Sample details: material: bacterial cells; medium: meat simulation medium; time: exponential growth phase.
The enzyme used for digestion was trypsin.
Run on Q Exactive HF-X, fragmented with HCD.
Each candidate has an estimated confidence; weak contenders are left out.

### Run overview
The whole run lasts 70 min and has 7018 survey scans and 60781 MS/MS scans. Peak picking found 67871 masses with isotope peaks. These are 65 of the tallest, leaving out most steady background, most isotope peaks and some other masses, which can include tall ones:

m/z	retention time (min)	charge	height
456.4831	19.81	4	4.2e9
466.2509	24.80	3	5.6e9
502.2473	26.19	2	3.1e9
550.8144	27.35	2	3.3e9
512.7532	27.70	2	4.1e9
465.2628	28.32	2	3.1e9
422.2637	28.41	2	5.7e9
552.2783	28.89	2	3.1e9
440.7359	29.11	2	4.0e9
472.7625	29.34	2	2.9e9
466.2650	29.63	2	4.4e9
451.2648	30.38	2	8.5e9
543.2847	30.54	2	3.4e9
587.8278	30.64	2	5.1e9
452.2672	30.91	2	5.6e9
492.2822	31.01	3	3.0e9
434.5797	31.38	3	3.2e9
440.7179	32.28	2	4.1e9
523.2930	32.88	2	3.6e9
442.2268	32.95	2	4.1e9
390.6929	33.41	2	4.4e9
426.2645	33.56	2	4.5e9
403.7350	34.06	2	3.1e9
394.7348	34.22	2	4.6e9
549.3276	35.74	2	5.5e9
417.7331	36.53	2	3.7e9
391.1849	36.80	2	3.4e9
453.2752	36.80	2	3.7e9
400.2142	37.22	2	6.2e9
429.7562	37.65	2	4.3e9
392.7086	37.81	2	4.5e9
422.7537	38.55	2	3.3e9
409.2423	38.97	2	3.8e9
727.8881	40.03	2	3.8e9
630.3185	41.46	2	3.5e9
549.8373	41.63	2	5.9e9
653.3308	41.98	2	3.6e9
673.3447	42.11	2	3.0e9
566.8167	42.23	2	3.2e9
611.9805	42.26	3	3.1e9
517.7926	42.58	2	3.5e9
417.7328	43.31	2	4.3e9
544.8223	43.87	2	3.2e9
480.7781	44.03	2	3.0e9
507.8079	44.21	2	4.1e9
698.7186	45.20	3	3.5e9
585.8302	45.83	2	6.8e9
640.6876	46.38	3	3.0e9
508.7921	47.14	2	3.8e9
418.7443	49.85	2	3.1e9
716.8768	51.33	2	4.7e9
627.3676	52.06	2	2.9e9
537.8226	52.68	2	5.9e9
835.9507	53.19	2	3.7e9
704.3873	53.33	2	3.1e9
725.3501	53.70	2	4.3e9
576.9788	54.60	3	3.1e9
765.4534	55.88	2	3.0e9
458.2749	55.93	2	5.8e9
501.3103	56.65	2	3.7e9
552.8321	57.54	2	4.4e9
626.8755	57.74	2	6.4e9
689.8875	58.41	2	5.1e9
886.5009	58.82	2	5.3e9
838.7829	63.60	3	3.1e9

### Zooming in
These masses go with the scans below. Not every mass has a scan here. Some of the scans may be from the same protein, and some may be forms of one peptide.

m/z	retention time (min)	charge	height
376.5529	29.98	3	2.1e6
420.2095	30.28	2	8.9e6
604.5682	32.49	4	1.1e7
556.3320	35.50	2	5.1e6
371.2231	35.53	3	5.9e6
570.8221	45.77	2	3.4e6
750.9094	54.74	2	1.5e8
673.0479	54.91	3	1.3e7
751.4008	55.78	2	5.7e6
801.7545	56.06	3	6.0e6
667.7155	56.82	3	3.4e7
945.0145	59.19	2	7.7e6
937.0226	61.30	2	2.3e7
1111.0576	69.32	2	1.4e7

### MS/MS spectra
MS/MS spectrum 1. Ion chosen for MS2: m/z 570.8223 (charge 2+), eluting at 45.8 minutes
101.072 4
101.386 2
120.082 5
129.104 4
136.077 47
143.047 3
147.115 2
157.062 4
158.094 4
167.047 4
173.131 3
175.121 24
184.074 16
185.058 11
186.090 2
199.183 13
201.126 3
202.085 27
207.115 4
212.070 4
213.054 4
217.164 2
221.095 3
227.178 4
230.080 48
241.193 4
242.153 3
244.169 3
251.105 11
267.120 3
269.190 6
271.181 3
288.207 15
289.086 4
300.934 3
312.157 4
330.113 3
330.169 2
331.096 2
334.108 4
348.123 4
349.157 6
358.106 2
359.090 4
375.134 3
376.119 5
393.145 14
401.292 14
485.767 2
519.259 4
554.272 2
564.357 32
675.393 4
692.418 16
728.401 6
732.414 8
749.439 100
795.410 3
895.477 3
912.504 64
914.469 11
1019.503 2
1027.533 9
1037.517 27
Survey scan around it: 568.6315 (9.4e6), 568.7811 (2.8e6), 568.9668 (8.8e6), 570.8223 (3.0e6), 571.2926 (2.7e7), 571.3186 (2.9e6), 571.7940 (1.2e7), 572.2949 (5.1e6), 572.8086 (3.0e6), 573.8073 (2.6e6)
Peak assignments: 175.121 y1, 288.207 y2, 728.401 y6, 914.469 y8, 227.178 b2, 158.094 y1-NH3, 271.181 y2-NH3, 199.183 a2
Top candidate: LIGEPN(+0.98)EVLR
Est. probability: 0.55
Protein: HPr kinase/phosphorylase (hprK, A0AB35FYP4), if the peptide is right

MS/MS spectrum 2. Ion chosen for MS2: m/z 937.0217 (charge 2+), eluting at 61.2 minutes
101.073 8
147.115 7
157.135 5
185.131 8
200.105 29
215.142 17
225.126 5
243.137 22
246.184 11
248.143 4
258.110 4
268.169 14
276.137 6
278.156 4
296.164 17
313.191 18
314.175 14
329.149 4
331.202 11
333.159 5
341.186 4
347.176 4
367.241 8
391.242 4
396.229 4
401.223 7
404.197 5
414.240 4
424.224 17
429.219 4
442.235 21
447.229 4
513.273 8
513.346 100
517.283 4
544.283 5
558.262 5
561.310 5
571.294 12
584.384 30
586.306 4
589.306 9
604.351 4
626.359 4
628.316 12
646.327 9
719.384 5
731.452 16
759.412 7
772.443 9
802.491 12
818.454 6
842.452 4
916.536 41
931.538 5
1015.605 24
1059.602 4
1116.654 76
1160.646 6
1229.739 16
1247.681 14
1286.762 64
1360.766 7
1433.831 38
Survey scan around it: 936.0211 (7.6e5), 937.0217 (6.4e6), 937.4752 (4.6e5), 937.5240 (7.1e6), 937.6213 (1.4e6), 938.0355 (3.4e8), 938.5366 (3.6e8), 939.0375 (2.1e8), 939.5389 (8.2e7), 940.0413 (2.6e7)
Peak assignments: 147.115 y1, 278.156 y2, 391.242 y3, 604.351 y5, 719.384 y6, 818.454 y7, 931.538 y8, 1059.602 y9, 1160.646 y10, 1247.681 y11, 1360.766 y12, 185.131 b2, 314.175 b3, 442.235 b4, 513.273 b5, 626.359 b6, 296.164 b3-H2O, 424.224 b4-H2O, 157.135 a2, 414.240 a4, 101.073 Imm-Q
Top candidate: ALEQALSTQIVDNVLMK
Est. probability: 0.99
Protein: Phage protein (KII88_08380, A0AB35G167)

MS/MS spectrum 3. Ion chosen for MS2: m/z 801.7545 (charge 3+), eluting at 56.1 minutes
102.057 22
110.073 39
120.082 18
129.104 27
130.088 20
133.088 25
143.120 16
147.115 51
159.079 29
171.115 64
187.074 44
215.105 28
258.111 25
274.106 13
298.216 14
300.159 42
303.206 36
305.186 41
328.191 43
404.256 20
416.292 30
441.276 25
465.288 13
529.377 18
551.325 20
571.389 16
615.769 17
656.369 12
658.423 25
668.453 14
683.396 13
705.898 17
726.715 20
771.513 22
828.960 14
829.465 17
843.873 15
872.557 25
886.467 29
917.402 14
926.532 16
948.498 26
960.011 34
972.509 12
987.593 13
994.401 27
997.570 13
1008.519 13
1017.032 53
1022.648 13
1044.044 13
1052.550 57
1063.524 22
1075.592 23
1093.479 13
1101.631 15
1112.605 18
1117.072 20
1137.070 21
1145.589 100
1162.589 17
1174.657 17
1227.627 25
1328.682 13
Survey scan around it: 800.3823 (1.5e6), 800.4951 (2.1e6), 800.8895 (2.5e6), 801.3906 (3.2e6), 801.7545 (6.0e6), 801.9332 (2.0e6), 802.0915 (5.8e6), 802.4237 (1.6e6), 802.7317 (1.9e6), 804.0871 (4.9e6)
Peak assignments: 147.115 y1, 303.206 y3, 416.292 y4, 529.377 y5, 658.423 y6, 771.513 y7, 872.557 y8, 987.593 y9, 1101.631 y10, 828.960 y15++, 886.467 y16++, 960.011 y17++, 1017.032 y18++, 1052.550 y19++, 1117.072 y20++, 1145.589 y21++, 171.115 b2, 300.159 b3, 129.104 y1-H2O, 130.088 y1-NH3, 1008.519 y18-NH3++, 1044.044 y19-NH3++, 1137.070 y21-NH3++, 143.120 a2, 159.079 int GE-CO, 187.074 int GE, 258.111 int GEA, 102.057 Imm-E, 120.082 Imm-F, 829.465 y15++ isotope
Top candidate: IGEANFDRLGNDNDTLEILGVK
Est. probability: 0.99
Protein: HPr kinase/phosphorylase (hprK, A0AB35FYP4)
Probably co-isolated: DVLLVDPM(+15.99)LATGGSAK (2+), giving 215.105 b2, 305.186 y3, 328.191 b3, 441.276 b4, 948.498 y10, 1063.524 y11, 1162.589 y12

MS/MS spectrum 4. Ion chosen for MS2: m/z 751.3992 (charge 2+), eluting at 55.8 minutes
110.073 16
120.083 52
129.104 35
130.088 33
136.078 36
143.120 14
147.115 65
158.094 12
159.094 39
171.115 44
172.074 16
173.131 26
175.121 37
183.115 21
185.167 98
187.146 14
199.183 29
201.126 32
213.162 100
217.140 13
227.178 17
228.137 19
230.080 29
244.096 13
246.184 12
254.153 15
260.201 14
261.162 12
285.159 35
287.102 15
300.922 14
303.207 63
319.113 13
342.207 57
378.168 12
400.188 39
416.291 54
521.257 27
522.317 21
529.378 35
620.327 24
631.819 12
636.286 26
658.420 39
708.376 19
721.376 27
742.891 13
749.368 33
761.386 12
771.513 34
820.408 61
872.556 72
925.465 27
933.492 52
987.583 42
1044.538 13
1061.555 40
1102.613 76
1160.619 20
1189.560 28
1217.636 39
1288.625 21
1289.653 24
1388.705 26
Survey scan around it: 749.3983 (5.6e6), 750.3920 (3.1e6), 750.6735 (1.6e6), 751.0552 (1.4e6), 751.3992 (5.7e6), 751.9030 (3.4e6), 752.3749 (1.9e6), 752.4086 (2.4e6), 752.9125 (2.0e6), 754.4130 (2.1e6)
Against scan 3, the neutral mass is about 901.46 Da lighter. Recurring here: scan 3's y1, y3, y4, y5, y6, y7, y8 and y9.
Peak assignments: 147.115 y1, 246.184 y2, 303.207 y3, 416.291 y4, 529.378 y5, 658.420 y6, 771.513 y7, 872.556 y8, 987.583 y9, 1102.613 y10, 1217.636 y11, 1388.705 y13, 171.115 b2, 285.159 b3, 400.188 b4, 129.104 y1-H2O, 130.088 y1-NH3, 143.120 a2, 742.891 parent-NH3++, 287.102 int GND
Top candidate: LGNDN(+0.98)DTLEILGVK
Est. probability: 0.99
Protein: HPr kinase/phosphorylase (hprK, A0AB35FYP4)

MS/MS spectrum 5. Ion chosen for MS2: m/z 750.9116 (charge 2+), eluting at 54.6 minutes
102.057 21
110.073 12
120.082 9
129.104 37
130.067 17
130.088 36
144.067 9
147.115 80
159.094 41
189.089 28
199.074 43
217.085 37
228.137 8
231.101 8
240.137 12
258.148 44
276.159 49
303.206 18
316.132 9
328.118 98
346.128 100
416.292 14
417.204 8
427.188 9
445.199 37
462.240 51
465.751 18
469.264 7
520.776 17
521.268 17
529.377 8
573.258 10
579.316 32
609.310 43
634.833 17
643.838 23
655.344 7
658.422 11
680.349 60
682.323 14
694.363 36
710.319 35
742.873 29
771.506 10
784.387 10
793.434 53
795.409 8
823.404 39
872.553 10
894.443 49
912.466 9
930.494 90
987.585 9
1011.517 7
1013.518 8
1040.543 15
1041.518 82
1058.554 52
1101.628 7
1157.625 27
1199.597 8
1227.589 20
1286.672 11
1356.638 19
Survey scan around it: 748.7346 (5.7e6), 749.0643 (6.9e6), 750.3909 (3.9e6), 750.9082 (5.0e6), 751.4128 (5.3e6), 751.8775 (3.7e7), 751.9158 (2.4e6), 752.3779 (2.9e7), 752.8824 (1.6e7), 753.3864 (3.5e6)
Against scan 4, the neutral mass is about 0.98 Da lighter. Shared peaks include that scan's y1, y3, y4, y5, y6, y7, y8 and y9. Moved by the same mass: scan 4's y10 to 1101.628.
Peak assignments: 147.115 y1, 303.206 y3, 416.292 y4, 529.377 y5, 658.422 y6, 771.506 y7, 872.553 y8, 987.585 y9, 1101.628 y10, 694.363 y13++, 129.104 y1-H2O, 130.088 y1-NH3, 102.057 Imm-E
Top candidate: LGNDNDTLEILGVK
Est. probability: 0.90
Protein: HPr kinase/phosphorylase (hprK, A0AB35FYP4)

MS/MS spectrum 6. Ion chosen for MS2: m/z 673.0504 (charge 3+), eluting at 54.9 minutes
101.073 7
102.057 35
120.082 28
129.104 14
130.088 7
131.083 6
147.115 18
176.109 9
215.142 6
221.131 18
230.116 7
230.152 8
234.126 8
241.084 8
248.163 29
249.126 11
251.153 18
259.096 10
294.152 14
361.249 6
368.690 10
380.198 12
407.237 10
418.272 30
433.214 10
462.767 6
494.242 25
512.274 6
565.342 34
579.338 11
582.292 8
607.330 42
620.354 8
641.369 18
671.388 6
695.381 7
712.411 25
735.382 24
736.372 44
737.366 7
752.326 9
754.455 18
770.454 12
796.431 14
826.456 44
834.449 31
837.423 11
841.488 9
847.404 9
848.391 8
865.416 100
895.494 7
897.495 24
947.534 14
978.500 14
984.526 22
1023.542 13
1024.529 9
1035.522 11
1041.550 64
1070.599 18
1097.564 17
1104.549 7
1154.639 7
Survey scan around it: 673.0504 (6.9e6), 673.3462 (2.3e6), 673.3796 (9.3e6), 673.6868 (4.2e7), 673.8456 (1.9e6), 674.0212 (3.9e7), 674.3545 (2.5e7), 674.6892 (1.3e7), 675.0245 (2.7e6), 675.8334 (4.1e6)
Peak assignments: 147.115 y1, 294.152 y2, 407.237 y3, 620.354 y5, 735.382 y6, 834.449 y7, 947.534 y8, 641.369 b6, 754.455 b7, 841.488 b8, 1070.599 b10, 129.104 y1-H2O, 130.088 y1-NH3, 230.152 y2-CH4SO, 770.454 y7-CH4SO, 462.767 b9-H2O++, 101.073 Imm-Q, 102.057 Imm-E
Top candidate: KALEQALSTQIVDNVLM(+15.99)K
Est. probability: 0.99
Protein: Phage protein (KII88_08380, A0AB35G167)
Probably co-isolated: LHENIEELGSANFFGITK (3+), giving 248.163 y2, 251.153 b2, 361.249 y3, 380.198 b3, 418.272 y4, 494.242 b4, 565.342 y5, 607.330 b5, 712.411 y6, 736.372 b6, 826.456 y7, 865.416 b7, 897.495 y8, 978.500 b8, 984.526 y9, 1035.522 b9, 1041.550 y10, 1154.639 y11

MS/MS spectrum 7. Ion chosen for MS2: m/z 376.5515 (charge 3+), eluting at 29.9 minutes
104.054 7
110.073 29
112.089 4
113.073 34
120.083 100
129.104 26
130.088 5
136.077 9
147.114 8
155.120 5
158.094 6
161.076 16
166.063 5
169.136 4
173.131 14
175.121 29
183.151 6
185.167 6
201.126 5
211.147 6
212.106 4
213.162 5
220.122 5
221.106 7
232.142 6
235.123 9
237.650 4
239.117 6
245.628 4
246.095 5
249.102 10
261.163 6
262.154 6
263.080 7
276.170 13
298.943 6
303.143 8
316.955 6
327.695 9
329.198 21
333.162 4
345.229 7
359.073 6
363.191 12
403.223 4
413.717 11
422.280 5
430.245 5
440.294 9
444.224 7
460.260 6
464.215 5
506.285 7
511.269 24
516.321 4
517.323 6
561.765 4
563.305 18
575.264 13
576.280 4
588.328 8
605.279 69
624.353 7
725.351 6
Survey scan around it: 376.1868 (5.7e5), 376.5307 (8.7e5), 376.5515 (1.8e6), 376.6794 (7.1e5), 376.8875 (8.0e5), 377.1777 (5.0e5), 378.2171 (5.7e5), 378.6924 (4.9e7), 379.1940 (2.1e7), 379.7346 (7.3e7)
Peak assignments: 175.121 y1, 232.142 y2, 329.198 y3, 430.245 y4, 158.094 y1-NH3, 104.054 Imm-M, 112.089 Imm-R-NH3
Top candidate: RM(+15.99)VVPVTPGR
Est. probability: 0.80
Protein: HPr kinase/phosphorylase (hprK, A0AB35FYP4), if the peptide is right

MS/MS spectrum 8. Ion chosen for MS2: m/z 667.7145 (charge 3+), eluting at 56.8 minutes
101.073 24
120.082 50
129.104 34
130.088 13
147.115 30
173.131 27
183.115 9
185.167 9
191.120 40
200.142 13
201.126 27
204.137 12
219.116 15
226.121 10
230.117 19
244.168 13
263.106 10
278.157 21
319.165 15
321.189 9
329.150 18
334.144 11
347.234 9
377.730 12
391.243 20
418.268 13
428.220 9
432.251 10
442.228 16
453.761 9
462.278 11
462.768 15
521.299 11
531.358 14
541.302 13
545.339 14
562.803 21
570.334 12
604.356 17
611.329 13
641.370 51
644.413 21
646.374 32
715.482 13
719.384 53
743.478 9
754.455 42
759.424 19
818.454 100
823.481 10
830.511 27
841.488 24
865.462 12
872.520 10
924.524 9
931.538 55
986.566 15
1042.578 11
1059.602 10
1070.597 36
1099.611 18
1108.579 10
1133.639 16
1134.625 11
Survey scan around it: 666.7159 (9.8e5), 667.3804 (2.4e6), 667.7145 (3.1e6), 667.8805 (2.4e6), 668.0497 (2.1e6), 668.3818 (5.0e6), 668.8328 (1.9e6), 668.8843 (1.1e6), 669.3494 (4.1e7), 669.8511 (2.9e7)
Compared with scan 6, this peptide measures about 16.01 Da lighter. Recurring here: scan 6's b6, b7, b8, b10 and y1. Moved by the same mass: that scan's y5 to 604.356, y6 to 719.384, y7 to 818.454, y8 to 931.538.
Peak assignments: 147.115 y1, 278.157 y2, 391.243 y3, 604.356 y5, 719.384 y6, 818.454 y7, 931.538 y8, 1059.602 y9, 200.142 b2, 570.334 b5, 641.370 b6, 321.189 b6++, 754.455 b7, 377.730 b7++, 841.488 b8, 1070.597 b10, 129.104 y1-H2O, 130.088 y1-NH3, 1042.578 y9-NH3, 521.299 y9-H2O++, 183.115 b2-NH3, 823.481 b8-H2O, 924.524 b9-H2O, 462.768 b9-H2O++, 230.117 int TQ, 329.150 int EQA, 428.220 int VDNV, 101.073 Imm-Q
Top candidate: KALEQALSTQIVDNVLMK
Est. probability: 0.99
Protein: Phage protein (KII88_08380, A0AB35G167)
Probably co-isolated: VTFDQVVLIDGK (2+), giving 201.126 b2, 204.137 y2, 319.165 y3, 432.251 y4, 545.339 y5, 743.478 y7, 986.566 y9, 1133.639 y10

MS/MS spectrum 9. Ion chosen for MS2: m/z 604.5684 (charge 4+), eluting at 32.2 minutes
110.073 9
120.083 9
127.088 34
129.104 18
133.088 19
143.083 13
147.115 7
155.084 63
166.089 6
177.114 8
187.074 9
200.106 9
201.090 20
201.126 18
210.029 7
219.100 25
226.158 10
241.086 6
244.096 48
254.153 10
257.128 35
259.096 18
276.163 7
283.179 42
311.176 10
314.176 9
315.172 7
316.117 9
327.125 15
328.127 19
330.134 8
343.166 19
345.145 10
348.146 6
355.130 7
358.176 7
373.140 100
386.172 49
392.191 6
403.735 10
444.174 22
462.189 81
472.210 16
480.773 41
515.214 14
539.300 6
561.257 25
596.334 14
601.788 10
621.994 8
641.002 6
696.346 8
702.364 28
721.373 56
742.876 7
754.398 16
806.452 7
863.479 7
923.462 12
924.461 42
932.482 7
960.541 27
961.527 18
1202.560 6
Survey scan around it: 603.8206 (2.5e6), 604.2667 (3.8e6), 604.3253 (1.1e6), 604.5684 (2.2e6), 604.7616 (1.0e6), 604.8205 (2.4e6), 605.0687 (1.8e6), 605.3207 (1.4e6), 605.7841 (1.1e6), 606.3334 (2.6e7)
Peak assignments: none
Top candidate: unidentified

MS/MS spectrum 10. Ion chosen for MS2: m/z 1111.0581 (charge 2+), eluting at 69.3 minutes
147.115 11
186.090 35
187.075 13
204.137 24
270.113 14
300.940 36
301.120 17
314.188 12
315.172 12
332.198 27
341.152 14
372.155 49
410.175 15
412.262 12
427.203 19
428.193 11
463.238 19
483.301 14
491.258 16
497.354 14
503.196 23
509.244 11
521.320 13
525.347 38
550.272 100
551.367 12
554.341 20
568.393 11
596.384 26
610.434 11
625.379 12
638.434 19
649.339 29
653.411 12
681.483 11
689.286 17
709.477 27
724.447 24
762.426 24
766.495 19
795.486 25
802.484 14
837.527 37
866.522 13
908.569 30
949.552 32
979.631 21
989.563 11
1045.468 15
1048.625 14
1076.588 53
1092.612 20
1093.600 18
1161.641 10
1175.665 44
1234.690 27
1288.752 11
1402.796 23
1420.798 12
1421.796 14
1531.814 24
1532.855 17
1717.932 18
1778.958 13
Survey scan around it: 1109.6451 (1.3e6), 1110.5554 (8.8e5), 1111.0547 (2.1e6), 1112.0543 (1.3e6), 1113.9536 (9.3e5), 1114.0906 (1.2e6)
Peak assignments: 147.115 y1, 204.137 y2, 332.198 y3, 463.238 y4, 550.272 y5, 649.339 y6, 762.426 y7, 989.563 y9, 1076.588 y10, 1175.665 y11, 1288.752 y12, 1402.796 y13, 1531.814 y14, 1717.932 y15, 186.090 b2, 301.120 b3, 372.155 b4, 503.196 b5, 689.286 b6, 1045.468 b9, 314.188 y3-H2O, 315.172 y3-NH3
Top candidate: NADAMWENIVSNLLVSMQGK at M+1
Est. probability: 0.99
Protein: Phage protein (KII88_08380, A0AB35G167)

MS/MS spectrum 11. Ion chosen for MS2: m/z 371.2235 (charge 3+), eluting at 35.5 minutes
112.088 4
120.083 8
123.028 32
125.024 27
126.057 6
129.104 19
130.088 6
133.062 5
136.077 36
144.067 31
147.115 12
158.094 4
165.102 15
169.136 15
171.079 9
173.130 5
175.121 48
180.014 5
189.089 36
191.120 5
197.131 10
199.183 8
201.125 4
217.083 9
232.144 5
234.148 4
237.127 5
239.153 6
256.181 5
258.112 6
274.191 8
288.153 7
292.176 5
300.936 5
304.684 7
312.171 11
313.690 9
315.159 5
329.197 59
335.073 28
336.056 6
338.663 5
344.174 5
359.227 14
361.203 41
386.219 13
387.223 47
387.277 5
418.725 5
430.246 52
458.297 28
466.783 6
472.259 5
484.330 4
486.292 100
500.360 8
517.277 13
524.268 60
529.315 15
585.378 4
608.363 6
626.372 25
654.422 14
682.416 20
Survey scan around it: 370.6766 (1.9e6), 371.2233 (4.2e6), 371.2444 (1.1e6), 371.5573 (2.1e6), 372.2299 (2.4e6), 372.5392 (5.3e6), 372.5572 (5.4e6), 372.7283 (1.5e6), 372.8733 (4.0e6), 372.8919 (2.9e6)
Peak assignments: 175.121 y1, 232.144 y2, 329.197 y3, 165.102 y3++, 430.246 y4, 529.315 y5, 626.372 y6, 313.690 y6++, 288.153 b2, 387.223 b3, 486.292 b4, 292.176 b5++, 682.416 b6, 158.094 y1-NH3, 312.171 y3-NH3, 608.363 y6-H2O, 304.684 y6-H2O++, 359.227 a3, 458.297 a4, 654.422 a6, 169.136 int VP-CO, 173.130 int VT-CO, 197.131 int VP, 201.125 int VT, 112.088 Imm-R-NH3
Top candidate: RMVVPVTPGR
Est. probability: 0.99
Protein: HPr kinase/phosphorylase (hprK, A0AB35FYP4)

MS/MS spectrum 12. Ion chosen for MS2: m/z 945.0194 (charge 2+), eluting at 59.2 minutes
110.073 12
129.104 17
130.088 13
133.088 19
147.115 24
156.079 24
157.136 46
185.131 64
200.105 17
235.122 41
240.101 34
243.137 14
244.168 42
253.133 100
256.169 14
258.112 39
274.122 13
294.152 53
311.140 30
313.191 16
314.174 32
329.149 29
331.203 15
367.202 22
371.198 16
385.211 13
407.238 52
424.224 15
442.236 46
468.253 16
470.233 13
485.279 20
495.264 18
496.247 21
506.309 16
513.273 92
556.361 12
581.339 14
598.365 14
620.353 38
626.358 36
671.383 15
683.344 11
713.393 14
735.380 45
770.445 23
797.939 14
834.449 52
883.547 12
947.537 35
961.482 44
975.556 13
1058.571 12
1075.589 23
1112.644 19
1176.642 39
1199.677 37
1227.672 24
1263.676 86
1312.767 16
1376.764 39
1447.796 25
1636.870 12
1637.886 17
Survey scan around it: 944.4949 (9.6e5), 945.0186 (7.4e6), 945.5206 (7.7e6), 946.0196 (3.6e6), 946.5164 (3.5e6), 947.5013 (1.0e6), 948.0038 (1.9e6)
Relative to scan 2, the neutral mass is about 16.00 Da heavier. The peaks in common include that scan's b2, b3, b4, b5, b6 and y1. Shifted by that mass: that scan's y2 to 294.152, y3 to 407.238, y5 to 620.353, y6 to 735.380, y7 to 834.449.
Peak assignments: 147.115 y1, 294.152 y2, 407.238 y3, 506.309 y4, 620.353 y5, 735.380 y6, 834.449 y7, 947.537 y8, 1075.589 y9, 1176.642 y10, 1263.676 y11, 1376.764 y12, 1447.796 y13, 185.131 b2, 314.174 b3, 442.236 b4, 513.273 b5, 626.358 b6, 713.393 b7, 129.104 y1-H2O, 130.088 y1-NH3, 671.383 y6-CH4SO, 770.445 y7-CH4SO, 1058.571 y9-NH3, 1112.644 y10-CH4SO, 1199.677 y11-CH4SO, 1312.767 y12-CH4SO, 424.224 b4-H2O, 495.264 b5-H2O, 496.247 b5-NH3, 157.136 a2, 485.279 a5, 598.365 a6, 200.105 int QA, 240.101 int EQ-H2O, 243.137 int LE, 258.112 int EQ, 311.140 int EQA-H2O, 313.191 int QAL, 329.149 int EQA, 371.198 int LEQ
Top candidate: ALEQALSTQIVDNVLM(+15.99)K
Est. probability: 0.99
Protein: Phage protein (KII88_08380, A0AB35G167)

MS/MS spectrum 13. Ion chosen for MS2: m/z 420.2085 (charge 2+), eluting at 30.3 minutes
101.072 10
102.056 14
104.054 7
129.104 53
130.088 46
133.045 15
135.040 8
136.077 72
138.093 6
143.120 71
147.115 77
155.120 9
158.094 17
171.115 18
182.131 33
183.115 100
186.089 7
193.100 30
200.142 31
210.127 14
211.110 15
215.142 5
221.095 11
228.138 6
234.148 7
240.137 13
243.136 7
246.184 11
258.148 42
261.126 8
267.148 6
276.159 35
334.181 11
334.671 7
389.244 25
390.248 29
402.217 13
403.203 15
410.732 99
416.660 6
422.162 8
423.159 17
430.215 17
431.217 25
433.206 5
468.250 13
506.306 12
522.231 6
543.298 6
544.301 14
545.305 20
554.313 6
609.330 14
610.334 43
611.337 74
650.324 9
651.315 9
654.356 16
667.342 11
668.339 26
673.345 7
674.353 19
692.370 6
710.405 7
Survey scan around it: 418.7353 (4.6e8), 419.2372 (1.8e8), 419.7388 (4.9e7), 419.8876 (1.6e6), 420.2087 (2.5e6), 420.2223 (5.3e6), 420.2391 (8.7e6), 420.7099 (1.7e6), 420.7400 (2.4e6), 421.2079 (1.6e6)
Peak assignments: 147.115 y1, 246.184 y2, 692.370 y6, 129.104 y1-H2O, 130.088 y1-NH3, 674.353 y6-H2O, 102.056 Imm-E, 104.054 Imm-M
Top candidate: M(+15.99)SVEMVK
Est. probability: 0.85
Protein: HPr kinase/phosphorylase (hprK, A0AB35FYP4)

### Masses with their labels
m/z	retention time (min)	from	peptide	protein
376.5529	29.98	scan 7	RM(+15.99)VVPVTPGR (uncertain)	hprK, if the peptide is right
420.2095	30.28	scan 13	M(+15.99)SVEMVK	hprK
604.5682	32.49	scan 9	no label	-
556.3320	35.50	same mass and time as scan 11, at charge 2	RMVVPVTPGR	hprK
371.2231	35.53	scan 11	RMVVPVTPGR	hprK
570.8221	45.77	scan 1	LIGEPN(+0.98)EVLR (uncertain)	hprK, if the peptide is right
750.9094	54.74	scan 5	LGNDNDTLEILGVK	hprK
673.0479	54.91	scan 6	KALEQALSTQIVDNVLM(+15.99)K	Phage protein (A0AB35G167)
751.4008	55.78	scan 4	LGNDN(+0.98)DTLEILGVK	hprK
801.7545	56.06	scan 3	IGEANFDRLGNDNDTLEILGVK	hprK
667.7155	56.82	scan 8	KALEQALSTQIVDNVLMK	Phage protein (A0AB35G167)
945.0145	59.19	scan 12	ALEQALSTQIVDNVLM(+15.99)K	Phage protein (A0AB35G167)
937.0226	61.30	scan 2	ALEQALSTQIVDNVLMK	Phage protein (A0AB35G167)
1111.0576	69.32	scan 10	NADAMWENIVSNLLVSMQGK at M+1	Phage protein (A0AB35G167)

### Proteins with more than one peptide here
- Scans 2, 6, 8, 10 and 12: 3 peptides of Phage protein (KII88_08380, A0AB35G167). These scans cover residues 8-25 and 51-70 of its 101 residues.
- Scans 3, 4, 5, 11 and 13: 4 peptides of HPr kinase/phosphorylase (hprK, A0AB35FYP4). These scans cover residues 240-261, 264-273 and 303-309 of its 320 residues. Scans 1 and 7 may belong here too.